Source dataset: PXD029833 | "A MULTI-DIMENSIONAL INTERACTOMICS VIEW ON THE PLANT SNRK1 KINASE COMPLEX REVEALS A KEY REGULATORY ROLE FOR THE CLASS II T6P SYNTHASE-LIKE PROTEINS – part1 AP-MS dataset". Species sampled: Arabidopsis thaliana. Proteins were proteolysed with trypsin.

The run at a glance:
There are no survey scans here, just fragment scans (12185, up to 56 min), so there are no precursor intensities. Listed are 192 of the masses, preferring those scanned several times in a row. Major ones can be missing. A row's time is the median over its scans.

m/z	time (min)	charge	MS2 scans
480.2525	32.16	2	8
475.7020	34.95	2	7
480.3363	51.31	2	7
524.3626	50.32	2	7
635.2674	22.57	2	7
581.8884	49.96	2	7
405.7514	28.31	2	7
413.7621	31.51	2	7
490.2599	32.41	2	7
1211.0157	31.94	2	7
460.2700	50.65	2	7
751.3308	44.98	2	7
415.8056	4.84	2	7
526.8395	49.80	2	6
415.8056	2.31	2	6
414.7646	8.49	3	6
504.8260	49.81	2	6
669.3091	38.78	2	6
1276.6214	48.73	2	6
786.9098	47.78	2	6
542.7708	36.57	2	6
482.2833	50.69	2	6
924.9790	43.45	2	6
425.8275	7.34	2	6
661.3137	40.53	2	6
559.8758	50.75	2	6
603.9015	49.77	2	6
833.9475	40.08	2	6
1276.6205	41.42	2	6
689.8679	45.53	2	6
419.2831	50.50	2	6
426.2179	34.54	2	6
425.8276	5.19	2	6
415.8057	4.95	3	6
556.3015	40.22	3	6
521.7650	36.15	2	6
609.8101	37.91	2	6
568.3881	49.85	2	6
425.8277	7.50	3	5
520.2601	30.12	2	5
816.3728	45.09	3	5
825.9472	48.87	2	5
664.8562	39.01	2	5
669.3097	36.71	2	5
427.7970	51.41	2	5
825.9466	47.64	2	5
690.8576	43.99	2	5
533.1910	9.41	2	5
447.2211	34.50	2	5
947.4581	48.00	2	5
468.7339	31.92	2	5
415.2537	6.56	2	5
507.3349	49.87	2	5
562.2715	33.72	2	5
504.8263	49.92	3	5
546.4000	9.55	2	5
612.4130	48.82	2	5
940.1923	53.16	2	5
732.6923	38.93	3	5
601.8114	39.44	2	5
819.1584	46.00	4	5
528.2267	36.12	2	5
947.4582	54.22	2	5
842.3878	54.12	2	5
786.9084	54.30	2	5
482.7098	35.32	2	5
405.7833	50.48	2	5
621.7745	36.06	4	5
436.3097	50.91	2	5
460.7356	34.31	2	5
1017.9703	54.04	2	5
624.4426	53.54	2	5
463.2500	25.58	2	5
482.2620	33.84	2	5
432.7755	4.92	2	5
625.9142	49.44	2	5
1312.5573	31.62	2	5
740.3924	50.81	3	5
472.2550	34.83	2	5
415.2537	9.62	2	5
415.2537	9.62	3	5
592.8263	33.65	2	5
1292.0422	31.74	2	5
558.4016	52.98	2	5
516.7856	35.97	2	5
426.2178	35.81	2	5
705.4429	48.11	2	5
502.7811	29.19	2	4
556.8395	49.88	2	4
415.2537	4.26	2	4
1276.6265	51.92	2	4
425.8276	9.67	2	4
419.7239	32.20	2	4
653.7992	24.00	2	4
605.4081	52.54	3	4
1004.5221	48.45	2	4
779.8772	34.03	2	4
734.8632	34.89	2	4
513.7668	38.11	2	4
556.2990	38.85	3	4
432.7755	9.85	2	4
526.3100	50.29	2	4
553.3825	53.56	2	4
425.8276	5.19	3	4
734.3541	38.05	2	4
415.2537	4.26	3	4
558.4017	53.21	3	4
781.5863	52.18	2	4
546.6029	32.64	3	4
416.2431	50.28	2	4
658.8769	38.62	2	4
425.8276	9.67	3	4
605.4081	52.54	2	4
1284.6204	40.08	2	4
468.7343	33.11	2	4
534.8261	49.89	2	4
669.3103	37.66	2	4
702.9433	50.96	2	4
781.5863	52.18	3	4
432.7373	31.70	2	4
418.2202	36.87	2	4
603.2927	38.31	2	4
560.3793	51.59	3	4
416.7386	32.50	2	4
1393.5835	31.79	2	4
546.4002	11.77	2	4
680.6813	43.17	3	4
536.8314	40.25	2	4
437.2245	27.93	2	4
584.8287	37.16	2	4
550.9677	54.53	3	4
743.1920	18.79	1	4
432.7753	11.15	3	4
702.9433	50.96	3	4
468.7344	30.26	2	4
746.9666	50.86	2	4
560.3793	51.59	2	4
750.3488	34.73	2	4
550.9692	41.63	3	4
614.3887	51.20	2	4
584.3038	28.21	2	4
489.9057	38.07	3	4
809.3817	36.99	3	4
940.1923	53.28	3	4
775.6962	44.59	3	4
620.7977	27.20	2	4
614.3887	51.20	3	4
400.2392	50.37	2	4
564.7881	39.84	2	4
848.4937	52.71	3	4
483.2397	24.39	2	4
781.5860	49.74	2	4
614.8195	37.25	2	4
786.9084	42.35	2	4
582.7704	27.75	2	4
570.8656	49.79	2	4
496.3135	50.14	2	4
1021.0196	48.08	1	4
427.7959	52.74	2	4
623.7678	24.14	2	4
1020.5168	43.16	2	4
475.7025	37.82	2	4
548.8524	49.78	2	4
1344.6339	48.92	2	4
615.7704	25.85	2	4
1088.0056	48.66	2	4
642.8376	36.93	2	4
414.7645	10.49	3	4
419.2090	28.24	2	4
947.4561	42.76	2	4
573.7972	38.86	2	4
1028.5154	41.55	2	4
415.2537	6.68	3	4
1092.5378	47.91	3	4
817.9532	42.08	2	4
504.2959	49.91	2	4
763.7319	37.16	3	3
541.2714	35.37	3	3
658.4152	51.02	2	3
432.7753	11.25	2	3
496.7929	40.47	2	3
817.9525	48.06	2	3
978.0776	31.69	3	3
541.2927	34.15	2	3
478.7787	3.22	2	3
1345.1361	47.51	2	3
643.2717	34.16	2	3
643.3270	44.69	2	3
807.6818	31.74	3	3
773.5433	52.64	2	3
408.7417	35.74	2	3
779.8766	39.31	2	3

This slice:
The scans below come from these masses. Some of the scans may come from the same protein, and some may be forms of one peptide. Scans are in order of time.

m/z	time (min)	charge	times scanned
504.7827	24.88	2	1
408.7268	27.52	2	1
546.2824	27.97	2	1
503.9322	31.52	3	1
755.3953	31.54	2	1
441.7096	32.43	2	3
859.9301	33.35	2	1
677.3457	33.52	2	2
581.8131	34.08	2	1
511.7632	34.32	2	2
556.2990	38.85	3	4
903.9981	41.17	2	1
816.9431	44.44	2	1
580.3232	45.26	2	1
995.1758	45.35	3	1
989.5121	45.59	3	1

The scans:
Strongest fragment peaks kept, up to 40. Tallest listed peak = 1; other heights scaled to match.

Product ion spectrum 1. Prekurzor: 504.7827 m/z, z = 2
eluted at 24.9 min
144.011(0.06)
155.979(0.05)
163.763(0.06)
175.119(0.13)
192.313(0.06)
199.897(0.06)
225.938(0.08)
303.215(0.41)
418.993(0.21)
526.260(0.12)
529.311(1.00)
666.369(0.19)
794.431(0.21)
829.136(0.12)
Sequence: LTQHPEKR
ID confidence: 99%
Next best: -
Source protein: Alpha,alpha-trehalose-phosphate synthase [UDP-forming] 5 (TPS5, O23617)
Assigned peaks: 175.119 is y1, 303.215 is y2, 529.311 is y4, 666.369 is y5, 794.431 is y6

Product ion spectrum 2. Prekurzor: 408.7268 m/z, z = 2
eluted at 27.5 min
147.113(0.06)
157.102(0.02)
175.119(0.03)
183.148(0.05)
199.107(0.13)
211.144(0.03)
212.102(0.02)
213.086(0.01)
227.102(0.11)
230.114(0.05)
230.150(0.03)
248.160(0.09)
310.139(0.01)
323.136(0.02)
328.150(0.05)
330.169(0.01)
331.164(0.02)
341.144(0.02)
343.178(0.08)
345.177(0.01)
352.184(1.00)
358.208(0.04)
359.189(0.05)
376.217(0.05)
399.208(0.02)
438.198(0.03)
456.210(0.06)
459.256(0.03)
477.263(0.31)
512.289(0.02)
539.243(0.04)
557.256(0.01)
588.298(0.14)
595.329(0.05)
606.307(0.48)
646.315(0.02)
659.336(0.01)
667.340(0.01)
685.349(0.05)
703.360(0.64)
Sequence: LPETQTK
ID confidence: 99%
Next best: -
Source protein: Alpha,alpha-trehalose-phosphate synthase [UDP-forming] 5 (TPS5, O23617)
Assigned peaks: 147.113 is y1, 248.160 is y2, 376.217 is y3, 477.263 is y4, 606.307 is y5, 703.360 is y6, 352.184 is y6^2+, 211.144 is b2, 230.150 is y2-18, 358.208 is y3-18, 359.189 is y3-17, 459.256 is y4-18, 588.298 is y5-18, 685.349 is y6-18, 343.178 is y6-18^2+, 183.148 is a2, 199.107 is internal-PE-28, 212.102 is internal-TQ-18, 227.102 is internal-PE, 230.114 is internal-TQ, 310.139 is internal-PET-18, 328.150 is internal-PET, 456.210 is internal-PETQ, 557.256 is internal-PETQT

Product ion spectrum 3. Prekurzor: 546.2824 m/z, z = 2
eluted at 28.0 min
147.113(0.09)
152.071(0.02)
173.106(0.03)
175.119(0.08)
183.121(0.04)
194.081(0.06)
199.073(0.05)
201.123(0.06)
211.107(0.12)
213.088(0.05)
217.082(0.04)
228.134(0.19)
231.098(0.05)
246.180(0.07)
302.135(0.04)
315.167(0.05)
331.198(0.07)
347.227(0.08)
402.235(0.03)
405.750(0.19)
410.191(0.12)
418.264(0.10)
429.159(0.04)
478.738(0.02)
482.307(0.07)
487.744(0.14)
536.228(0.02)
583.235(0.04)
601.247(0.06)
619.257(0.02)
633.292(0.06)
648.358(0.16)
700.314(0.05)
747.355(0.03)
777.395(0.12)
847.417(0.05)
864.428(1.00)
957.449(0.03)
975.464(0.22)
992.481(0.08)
Sequence: VQSETEATVK
ID confidence: 99%
Next best: -
Source protein: Alpha,alpha-trehalose-phosphate synthase [UDP-forming] 5 (TPS5, O23617)
Assigned peaks: 147.113 is y1, 246.180 is y2, 347.227 is y3, 418.264 is y4, 648.358 is y6, 777.395 is y7, 864.428 is y8, 992.481 is y9, 228.134 is b2, 315.167 is b3, 975.464 is y9-17, 487.744 is y9-18^2+, 211.107 is b2-17, 199.073 is internal-SE-18, 201.123 is internal-TV, 213.088 is internal-ET-18, 217.082 is internal-SE, 231.098 is internal-ET, 302.135 is internal-TEA

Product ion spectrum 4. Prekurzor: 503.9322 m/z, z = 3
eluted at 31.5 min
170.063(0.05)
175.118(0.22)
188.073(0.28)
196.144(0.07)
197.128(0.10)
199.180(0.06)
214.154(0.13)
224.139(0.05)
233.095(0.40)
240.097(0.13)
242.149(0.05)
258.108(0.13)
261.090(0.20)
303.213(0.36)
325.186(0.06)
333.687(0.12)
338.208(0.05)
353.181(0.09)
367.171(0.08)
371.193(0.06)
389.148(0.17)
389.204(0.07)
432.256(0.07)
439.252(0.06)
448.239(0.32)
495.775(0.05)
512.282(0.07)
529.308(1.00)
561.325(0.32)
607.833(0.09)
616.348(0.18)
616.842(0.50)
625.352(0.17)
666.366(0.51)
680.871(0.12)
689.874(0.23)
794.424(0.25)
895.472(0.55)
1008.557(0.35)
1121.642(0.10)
Against scan 1, this peptide measures about 501.22 Da heavier. The peaks in common include that scan's y1, y2, y4, y5 and y6.
Sequence: MEQLLTQHPEKR
ID confidence: 99%
Next best: -
Source protein: Alpha,alpha-trehalose-phosphate synthase [UDP-forming] 5 (TPS5, O23617)
Assigned peaks: 175.118 is y1, 303.213 is y2, 432.256 is y3, 529.308 is y4, 666.366 is y5, 333.687 is y5^2+, 794.424 is y6, 895.472 is y7, 448.239 is y7^2+, 1008.557 is y8, 1121.642 is y9, 561.325 is y9^2+, 625.352 is y10^2+, 689.874 is y11^2+, 261.090 is b2, 389.148 is b3, 512.282 is y4-17, 389.204 is y6-17^2+, 495.775 is y8-18^2+, 616.348 is y10-18^2+, 616.842 is y10-17^2+, 680.871 is y11-18^2+, 233.095 is a2, 214.154 is internal-QL-28, 240.097 is internal-EQ-18, 242.149 is internal-QL, 258.108 is internal-EQ, 353.181 is internal-EQL-18, 367.171 is internal-TQH, 371.193 is internal-EQL

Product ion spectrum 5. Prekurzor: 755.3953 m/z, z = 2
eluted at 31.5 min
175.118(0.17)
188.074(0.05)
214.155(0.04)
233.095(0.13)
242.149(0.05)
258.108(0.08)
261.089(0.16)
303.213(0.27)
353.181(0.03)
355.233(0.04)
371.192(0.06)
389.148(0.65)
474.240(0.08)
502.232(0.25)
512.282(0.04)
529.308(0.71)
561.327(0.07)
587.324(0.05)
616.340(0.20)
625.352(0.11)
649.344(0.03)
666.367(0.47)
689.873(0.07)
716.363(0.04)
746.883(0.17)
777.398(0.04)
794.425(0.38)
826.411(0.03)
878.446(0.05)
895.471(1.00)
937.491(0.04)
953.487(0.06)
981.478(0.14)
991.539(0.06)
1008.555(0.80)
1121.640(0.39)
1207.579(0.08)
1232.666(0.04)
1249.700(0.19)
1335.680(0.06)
The same neutral mass as scan 4, at another charge and at about the same time. Shared peaks include scan 4's y5, y6, y7, y8, y9, y9^2+, y10^2+ and y11^2+.
Sequence: MEQLLTQHPEKR
ID confidence: 99%
Next best: -
Source protein: Alpha,alpha-trehalose-phosphate synthase [UDP-forming] 5 (TPS5, O23617)
Assigned peaks: 175.118 is y1, 303.213 is y2, 529.308 is y4, 666.367 is y5, 794.425 is y6, 895.471 is y7, 1008.555 is y8, 1121.640 is y9, 561.327 is y9^2+, 1249.700 is y10, 625.352 is y10^2+, 689.873 is y11^2+, 261.089 is b2, 389.148 is b3, 502.232 is b4, 716.363 is b6, 981.478 is b8, 1207.579 is b10, 1335.680 is b11, 512.282 is y4-17, 649.344 is y5-17, 777.398 is y6-17, 878.446 is y7-17, 991.539 is y8-17, 1232.666 is y10-17, 826.411 is b7-18, 233.095 is a2, 474.240 is a4, 953.487 is a8, 746.883 is precursor-17^2+, 214.155 is internal-QL-28, 242.149 is internal-QL, 258.108 is internal-EQ, 353.181 is internal-EQL-18, 355.233 is internal-QLL, 371.192 is internal-EQL

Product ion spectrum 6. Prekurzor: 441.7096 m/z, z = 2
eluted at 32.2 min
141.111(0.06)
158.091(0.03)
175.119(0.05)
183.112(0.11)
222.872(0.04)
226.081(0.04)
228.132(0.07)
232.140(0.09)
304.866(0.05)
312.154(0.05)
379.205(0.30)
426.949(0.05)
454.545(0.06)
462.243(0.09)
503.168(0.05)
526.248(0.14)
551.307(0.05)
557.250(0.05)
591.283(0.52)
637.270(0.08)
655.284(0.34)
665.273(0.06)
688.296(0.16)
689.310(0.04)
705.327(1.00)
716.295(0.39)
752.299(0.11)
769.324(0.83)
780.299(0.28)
Sequence: INEM[Oxidation]FGR
ID confidence: 99%
Next best: -
Source protein: Alpha,alpha-trehalose-phosphate synthase [UDP-forming] 5 (TPS5, O23617)
Assigned peaks: 175.119 is y1, 232.140 is y2, 379.205 is y3, 526.248 is y4, 655.284 is y5, 769.324 is y6, 228.132 is b2, 158.091 is y1-17, 462.243 is y4-64, 591.283 is y5-64, 637.270 is y5-18, 705.327 is y6-64, 752.299 is y6-17

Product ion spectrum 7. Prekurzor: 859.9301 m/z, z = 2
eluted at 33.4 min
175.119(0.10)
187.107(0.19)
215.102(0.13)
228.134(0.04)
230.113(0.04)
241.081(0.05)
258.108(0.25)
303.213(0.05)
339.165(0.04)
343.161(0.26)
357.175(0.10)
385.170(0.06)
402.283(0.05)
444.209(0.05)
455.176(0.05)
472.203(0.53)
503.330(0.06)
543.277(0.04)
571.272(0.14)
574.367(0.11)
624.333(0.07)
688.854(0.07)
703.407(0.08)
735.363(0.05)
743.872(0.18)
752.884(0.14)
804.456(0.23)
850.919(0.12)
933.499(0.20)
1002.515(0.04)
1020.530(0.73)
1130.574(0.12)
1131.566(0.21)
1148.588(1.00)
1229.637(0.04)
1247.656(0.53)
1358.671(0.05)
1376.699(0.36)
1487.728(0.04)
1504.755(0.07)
Sequence: DVQEVQSETEATVKR
ID confidence: 99%
Next best: -
Source protein: Alpha,alpha-trehalose-phosphate synthase [UDP-forming] 5 (TPS5, O23617)
Assigned peaks: 175.119 is y1, 303.213 is y2, 402.283 is y3, 503.330 is y4, 574.367 is y5, 703.407 is y6, 804.456 is y7, 933.499 is y8, 1020.530 is y9, 1148.588 is y10, 1247.656 is y11, 624.333 is y11^2+, 1376.699 is y12, 688.854 is y12^2+, 1504.755 is y13, 752.884 is y13^2+, 215.102 is b2, 343.161 is b3, 472.203 is b4, 571.272 is b5, 1002.515 is y9-18, 1130.574 is y10-18, 1131.566 is y10-17, 1229.637 is y11-18, 1487.728 is y13-17, 743.872 is y13-18^2+, 455.176 is b4-17, 187.107 is a2, 444.209 is a4, 543.277 is a5, 850.919 is precursor-18^2+, 228.134 is internal-VQ, 230.113 is internal-QE-28, 258.108 is internal-QE, 339.165 is internal-VQE-18, 357.175 is internal-VQE

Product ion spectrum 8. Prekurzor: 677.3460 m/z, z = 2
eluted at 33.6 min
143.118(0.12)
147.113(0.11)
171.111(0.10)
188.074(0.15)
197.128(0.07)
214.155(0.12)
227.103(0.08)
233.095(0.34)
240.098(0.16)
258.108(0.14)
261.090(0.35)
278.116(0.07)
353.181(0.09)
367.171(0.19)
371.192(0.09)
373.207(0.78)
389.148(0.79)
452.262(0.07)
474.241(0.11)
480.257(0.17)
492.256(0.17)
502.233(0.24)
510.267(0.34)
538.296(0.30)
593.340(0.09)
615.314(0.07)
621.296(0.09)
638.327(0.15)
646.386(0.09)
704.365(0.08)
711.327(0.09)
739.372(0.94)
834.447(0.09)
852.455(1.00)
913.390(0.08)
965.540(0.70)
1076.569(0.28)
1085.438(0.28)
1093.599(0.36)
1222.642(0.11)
Relative to scan 4, this peptide measures about 156.10 Da lighter. Recurring here: that scan's b2 and b3. Shifted by that mass: that scan's y2 to 147.113 (y1 here), y4 to 373.207 (y3 here), y5 to 510.267 (y4 here), y6 to 638.327 (y5 here), y7 to 739.372 (y6 here).
Sequence: MEQLLTQHPEK
ID confidence: 99%
Next best: -
Source protein: Alpha,alpha-trehalose-phosphate synthase [UDP-forming] 5 (TPS5, O23617)
Assigned peaks: 147.113 is y1, 373.207 is y3, 510.267 is y4, 638.327 is y5, 739.372 is y6, 852.455 is y7, 965.540 is y8, 1093.599 is y9, 1222.642 is y10, 261.090 is b2, 389.148 is b3, 502.233 is b4, 615.314 is b5, 492.256 is y4-18, 621.296 is y5-17, 834.447 is y7-18, 1076.569 is y9-17, 538.296 is y9-18^2+, 233.095 is a2, 474.241 is a4, 227.103 is internal-PE, 240.098 is internal-EQ-18, 258.108 is internal-EQ, 353.181 is internal-EQL-18, 367.171 is internal-TQH, 371.192 is internal-EQL, 480.257 is internal-LTQH

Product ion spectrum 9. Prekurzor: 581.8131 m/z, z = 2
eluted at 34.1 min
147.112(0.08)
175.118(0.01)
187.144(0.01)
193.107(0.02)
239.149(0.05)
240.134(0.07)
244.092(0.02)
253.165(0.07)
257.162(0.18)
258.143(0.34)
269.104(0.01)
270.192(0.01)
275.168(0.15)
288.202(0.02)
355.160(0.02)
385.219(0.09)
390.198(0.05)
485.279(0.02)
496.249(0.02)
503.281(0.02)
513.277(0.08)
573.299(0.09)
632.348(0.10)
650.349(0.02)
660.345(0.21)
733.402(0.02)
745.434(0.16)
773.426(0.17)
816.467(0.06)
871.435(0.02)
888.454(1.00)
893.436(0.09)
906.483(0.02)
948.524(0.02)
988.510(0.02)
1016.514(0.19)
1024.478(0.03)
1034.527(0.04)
Sequence: LRDQFLDQK
ID confidence: 99%
Next best: -
Source protein: Alpha,alpha-trehalose-phosphate synthase [UDP-forming] 5 (TPS5, O23617)
Assigned peaks: 147.112 is y1, 275.168 is y2, 390.198 is y3, 503.281 is y4, 650.349 is y5, 893.436 is y7, 270.192 is b2, 385.219 is b3, 513.277 is b4, 660.345 is b5, 773.426 is b6, 888.454 is b7, 1016.514 is b8, 257.162 is y2-18, 258.143 is y2-17, 253.165 is b2-17, 496.249 is b4-17, 871.435 is b7-17, 485.279 is a4, 632.348 is a5, 745.434 is a6, 573.299 is precursor-17^2+, 244.092 is internal-DQ

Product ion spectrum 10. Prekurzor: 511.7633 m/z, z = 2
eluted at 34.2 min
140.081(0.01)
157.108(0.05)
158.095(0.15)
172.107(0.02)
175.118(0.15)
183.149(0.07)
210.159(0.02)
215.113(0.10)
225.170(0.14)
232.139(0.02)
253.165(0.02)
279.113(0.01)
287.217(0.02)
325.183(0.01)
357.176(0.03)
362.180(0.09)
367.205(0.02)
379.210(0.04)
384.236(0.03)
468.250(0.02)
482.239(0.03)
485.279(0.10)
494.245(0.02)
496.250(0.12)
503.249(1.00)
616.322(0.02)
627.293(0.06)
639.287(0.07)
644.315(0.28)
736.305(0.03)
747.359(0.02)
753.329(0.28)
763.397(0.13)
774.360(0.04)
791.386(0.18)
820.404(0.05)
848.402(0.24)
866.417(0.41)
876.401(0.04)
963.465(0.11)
Compared with scan 6, the neutral mass is about 140.11 Da heavier. Shared peaks include that scan's y1, y2 and y3.
Sequence: RINEMFGR
ID confidence: 99%
Next best: -
Source protein: Alpha,alpha-trehalose-phosphate synthase [UDP-forming] 5 (TPS5, O23617)
Assigned peaks: 175.118 is y1, 232.139 is y2, 379.210 is y3, 639.287 is y5, 753.329 is y6, 866.417 is y7, 384.236 is b3, 644.315 is b5, 791.386 is b6, 848.402 is b7, 157.108 is y1-18, 158.095 is y1-17, 215.113 is y2-17, 362.180 is y3-17, 736.305 is y6-17, 253.165 is b2-17, 367.205 is b3-17, 496.250 is b4-17, 627.293 is b5-17, 774.360 is b6-17, 616.322 is a5, 820.404 is a7, 503.249 is precursor-17^2+, 279.113 is internal-MF, 357.176 is internal-INE

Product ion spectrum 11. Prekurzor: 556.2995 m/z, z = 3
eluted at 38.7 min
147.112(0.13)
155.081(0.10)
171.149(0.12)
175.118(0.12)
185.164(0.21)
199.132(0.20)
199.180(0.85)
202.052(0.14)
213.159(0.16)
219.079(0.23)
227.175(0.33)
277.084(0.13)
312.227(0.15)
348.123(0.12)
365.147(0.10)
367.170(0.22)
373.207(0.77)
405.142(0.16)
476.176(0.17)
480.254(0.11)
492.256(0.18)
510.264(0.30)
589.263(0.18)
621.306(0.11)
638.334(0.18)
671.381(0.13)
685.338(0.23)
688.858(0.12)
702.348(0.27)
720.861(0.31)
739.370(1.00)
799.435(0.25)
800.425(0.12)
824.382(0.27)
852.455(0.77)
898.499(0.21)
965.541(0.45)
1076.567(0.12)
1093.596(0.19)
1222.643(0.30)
Relative to scan 8, the neutral mass is about 313.20 Da heavier. Shared peaks include scan 8's y1, y3, y4, y6, y7, y8, y9 and y10. Moved by the same mass: scan 8's b3 to 702.348 (b6 here).
Sequence: LLAM[Oxidation]EQLLTQHPEK
ID confidence: 99%
Next best: -
Source protein: Alpha,alpha-trehalose-phosphate synthase [UDP-forming] 5 (TPS5, O23617)
Assigned peaks: 147.112 is y1, 373.207 is y3, 510.264 is y4, 739.370 is y6, 852.455 is y7, 965.541 is y8, 1093.596 is y9, 1222.643 is y10, 685.338 is y11^2+, 720.861 is y12^2+, 227.175 is b2, 702.348 is b6, 492.256 is y4-18, 1076.567 is y9-17, 688.858 is y12-64^2+, 199.180 is a2, 219.079 is internal-AM[Oxidation], 277.084 is internal-M[Oxidation]E, 348.123 is internal-AM[Oxidation]E, 367.170 is internal-TQH, 405.142 is internal-M[Oxidation]EQ, 480.254 is internal-LTQH

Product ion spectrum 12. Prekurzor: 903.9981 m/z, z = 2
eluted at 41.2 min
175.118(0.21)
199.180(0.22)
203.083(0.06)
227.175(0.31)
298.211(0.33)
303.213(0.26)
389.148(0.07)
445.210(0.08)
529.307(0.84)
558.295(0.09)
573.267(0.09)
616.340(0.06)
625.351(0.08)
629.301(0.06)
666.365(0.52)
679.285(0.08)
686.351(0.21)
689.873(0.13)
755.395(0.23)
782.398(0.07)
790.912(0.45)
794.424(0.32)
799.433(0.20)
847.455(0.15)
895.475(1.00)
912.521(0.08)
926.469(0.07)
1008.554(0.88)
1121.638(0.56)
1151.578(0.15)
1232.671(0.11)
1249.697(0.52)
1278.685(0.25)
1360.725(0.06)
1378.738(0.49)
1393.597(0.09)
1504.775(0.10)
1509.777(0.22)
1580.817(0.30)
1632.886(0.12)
Relative to scan 5, the neutral mass is about 297.21 Da heavier. The peaks in common include scan 5's y5, y6, y7, y8, y9, y10, y10^2+ and y11^2+. Shifted by that mass: that scan's b2 to 558.295 (b5 here), b3 to 686.351 (b6 here), b4 to 799.433 (b7 here), b8 to 1278.685 (b11 here), b10 to 1504.775 (b13 here).
Sequence: LLAMEQLLTQHPEKR
ID confidence: 99%
Next best: -
Source protein: Alpha,alpha-trehalose-phosphate synthase [UDP-forming] 5 (TPS5, O23617)
Assigned peaks: 175.118 is y1, 303.213 is y2, 529.307 is y4, 666.365 is y5, 794.424 is y6, 895.475 is y7, 1008.554 is y8, 1121.638 is y9, 1249.697 is y10, 625.351 is y10^2+, 1378.738 is y11, 689.873 is y11^2+, 1509.777 is y12, 755.395 is y12^2+, 1580.817 is y13, 790.912 is y13^2+, 847.455 is y14^2+, 227.175 is b2, 298.211 is b3, 558.295 is b5, 686.351 is b6, 799.433 is b7, 912.521 is b8, 1278.685 is b11, 1504.775 is b13, 1632.886 is b14, 1232.671 is y10-17, 616.340 is y10-18^2+, 1360.725 is y11-18, 199.180 is a2, 203.083 is internal-AM, 389.148 is internal-MEQ, 445.210 is internal-LAME

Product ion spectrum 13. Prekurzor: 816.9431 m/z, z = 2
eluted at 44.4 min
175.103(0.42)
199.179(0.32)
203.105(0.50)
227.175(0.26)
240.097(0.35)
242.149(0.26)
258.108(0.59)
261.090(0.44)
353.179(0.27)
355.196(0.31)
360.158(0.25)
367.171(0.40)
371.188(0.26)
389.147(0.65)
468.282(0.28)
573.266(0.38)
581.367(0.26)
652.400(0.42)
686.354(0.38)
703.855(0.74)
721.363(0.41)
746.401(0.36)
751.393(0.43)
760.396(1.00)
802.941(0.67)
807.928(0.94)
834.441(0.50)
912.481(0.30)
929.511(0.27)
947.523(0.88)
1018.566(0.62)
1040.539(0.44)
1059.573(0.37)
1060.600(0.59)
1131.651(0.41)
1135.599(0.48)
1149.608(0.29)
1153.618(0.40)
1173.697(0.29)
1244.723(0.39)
Sequence: LLAMEQLLTQHPE[Dehydrated]K
ID confidence: 30%
Next best: -
Source protein: Alpha,alpha-trehalose-phosphate synthase [UDP-forming] 5 (TPS5, O23617), if the peptide is right
Assigned peaks: 355.196 is y3, 721.363 is y6, 834.441 is y7, 947.523 is y8, 703.855 is y12^2+, 760.396 is y13^2+, 227.175 is b2, 686.354 is b6, 929.511 is y8-18, 751.393 is y13-18^2+, 199.179 is a2, 807.928 is precursor-18^2+, 353.179 is internal-EQL-18, 367.171 is internal-TQH, 371.188 is internal-EQL, 389.147 is internal-MEQ

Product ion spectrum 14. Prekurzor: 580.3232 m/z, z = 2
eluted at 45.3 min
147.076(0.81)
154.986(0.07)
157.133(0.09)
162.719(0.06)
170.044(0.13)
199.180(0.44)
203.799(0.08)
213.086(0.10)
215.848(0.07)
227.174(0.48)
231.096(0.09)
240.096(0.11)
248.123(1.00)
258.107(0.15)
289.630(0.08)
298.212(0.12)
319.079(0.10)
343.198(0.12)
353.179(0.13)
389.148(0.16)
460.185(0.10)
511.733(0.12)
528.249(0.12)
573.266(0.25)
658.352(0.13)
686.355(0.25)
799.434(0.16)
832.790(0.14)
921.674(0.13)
Compared with scan 12, this peptide measures about 647.35 Da lighter. Recurring here: scan 12's b2, b3, b6 and b7. Moved by the same mass: that scan's y6 to 147.076 (y1 here), y7 to 248.123 (y2 here).
Sequence: LLAMEQLLTQ
ID confidence: 99%
Next best: -
Source protein: Alpha,alpha-trehalose-phosphate synthase [UDP-forming] 5 (TPS5, O23617)
Assigned peaks: 147.076 is y1, 248.123 is y2, 227.174 is b2, 298.212 is b3, 686.355 is b6, 799.434 is b7, 231.096 is y2-17, 343.198 is y3-18, 199.180 is a2, 658.352 is a6, 240.096 is internal-EQ-18, 258.107 is internal-EQ, 389.148 is internal-MEQ, 460.185 is internal-AMEQ

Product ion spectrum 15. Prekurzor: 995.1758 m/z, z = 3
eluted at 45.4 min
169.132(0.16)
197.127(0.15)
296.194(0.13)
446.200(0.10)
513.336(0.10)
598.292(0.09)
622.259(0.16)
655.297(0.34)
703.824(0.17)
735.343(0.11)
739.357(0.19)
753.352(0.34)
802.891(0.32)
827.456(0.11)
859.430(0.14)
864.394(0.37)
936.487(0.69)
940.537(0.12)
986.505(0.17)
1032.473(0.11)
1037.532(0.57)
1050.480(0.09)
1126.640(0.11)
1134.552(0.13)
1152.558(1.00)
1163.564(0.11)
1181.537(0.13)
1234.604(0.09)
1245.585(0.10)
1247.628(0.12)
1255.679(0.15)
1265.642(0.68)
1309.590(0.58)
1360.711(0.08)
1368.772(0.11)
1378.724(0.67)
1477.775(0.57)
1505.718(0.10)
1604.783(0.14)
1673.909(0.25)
Sequence: INEM[Oxidation]FGRPGYQPVVLIDTPLQFFER isolated at M+1
ID confidence: 90%
Next best: -
Source protein: Alpha,alpha-trehalose-phosphate synthase [UDP-forming] 5 (TPS5, O23617)
Assigned peaks: 598.292 is y4, 936.487 is y7, 1037.532 is y8, 1152.558 is y9, 1265.642 is y10, 1378.724 is y11, 1673.909 is y14, 864.394 is b7, 1181.537 is b10, 1309.590 is b11, 655.297 is b11^2+, 703.824 is b12^2+, 1505.718 is b13, 753.352 is b13^2+, 1604.783 is b14, 802.891 is b14^2+, 859.430 is b15^2+, 1134.552 is y9-18, 1247.628 is y10-18, 1360.711 is y11-18, 1245.585 is b11-64, 169.132 is internal-PV-28, 197.127 is internal-PV, 296.194 is internal-PVV, 446.200 is internal-PGYQ

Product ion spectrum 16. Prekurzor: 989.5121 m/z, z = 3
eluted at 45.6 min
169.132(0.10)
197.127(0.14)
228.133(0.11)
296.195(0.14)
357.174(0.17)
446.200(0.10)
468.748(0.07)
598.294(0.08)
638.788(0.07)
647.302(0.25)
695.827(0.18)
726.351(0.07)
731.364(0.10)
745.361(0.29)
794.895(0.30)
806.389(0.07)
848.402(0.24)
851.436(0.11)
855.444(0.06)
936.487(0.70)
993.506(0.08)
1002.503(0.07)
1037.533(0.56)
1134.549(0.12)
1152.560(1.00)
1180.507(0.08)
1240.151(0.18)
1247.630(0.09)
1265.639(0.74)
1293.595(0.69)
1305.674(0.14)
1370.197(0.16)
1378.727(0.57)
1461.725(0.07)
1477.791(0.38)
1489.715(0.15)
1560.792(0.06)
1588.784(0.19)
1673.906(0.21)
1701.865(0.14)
Sequence: INEMFGRPGYQPVVLIDTPLQFFER
ID confidence: 99%
Next best: -
Source protein: Alpha,alpha-trehalose-phosphate synthase [UDP-forming] 5 (TPS5, O23617)
Assigned peaks: 598.294 is y4, 726.351 is y5, 936.487 is y7, 468.748 is y7^2+, 1037.533 is y8, 1152.560 is y9, 1265.639 is y10, 1378.727 is y11, 1477.791 is y12, 1673.906 is y14, 1240.151 is y21^2+, 1305.674 is y22^2+, 1370.197 is y23^2+, 228.133 is b2, 357.174 is b3, 848.402 is b7, 1293.595 is b11, 647.302 is b11^2+, 695.827 is b12^2+, 1489.715 is b13, 745.361 is b13^2+, 1588.784 is b14, 794.895 is b14^2+, 1701.865 is b15, 851.436 is b15^2+, 1134.549 is y9-18, 1247.630 is y10-18, 638.788 is b11-17^2+, 1461.725 is a13, 1560.792 is a14, 169.132 is internal-PV-28, 197.127 is internal-PV, 296.195 is internal-PVV, 446.200 is internal-PGYQ

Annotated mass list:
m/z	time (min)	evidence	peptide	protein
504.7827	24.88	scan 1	LTQHPEKR	TPS5
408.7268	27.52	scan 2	LPETQTK	TPS5
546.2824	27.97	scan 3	VQSETEATVK	TPS5
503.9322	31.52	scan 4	MEQLLTQHPEKR	TPS5
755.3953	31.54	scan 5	MEQLLTQHPEKR	TPS5
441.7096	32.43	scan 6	INEM[Oxidation]FGR	TPS5
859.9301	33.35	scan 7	DVQEVQSETEATVKR	TPS5
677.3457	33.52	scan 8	MEQLLTQHPEK	TPS5
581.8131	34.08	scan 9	LRDQFLDQK	TPS5
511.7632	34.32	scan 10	RINEMFGR	TPS5
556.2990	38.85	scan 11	LLAM[Oxidation]EQLLTQHPEK	TPS5
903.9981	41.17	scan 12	LLAMEQLLTQHPEKR	TPS5
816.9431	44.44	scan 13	LLAMEQLLTQHPE[Dehydrated]K (only a guess)	TPS5, if the peptide is right
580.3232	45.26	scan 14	LLAMEQLLTQ	TPS5
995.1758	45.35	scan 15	INEM[Oxidation]FGRPGYQPVVLIDTPLQFFER isolated at M+1	TPS5
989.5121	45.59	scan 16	INEMFGRPGYQPVVLIDTPLQFFER	TPS5

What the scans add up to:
- Scans 1, 2, 3, 4, 5, 6, 7, 8, 9, 10, 11, 12, 14, 15 and 16: 13 peptides of Alpha,alpha-trehalose-phosphate synthase [UDP-forming] 5 (TPS5, O23617). These scans cover residues 317-323, 327-335, 353-367 and 385-424 of its 862 residues. Scan 13 may belong here too.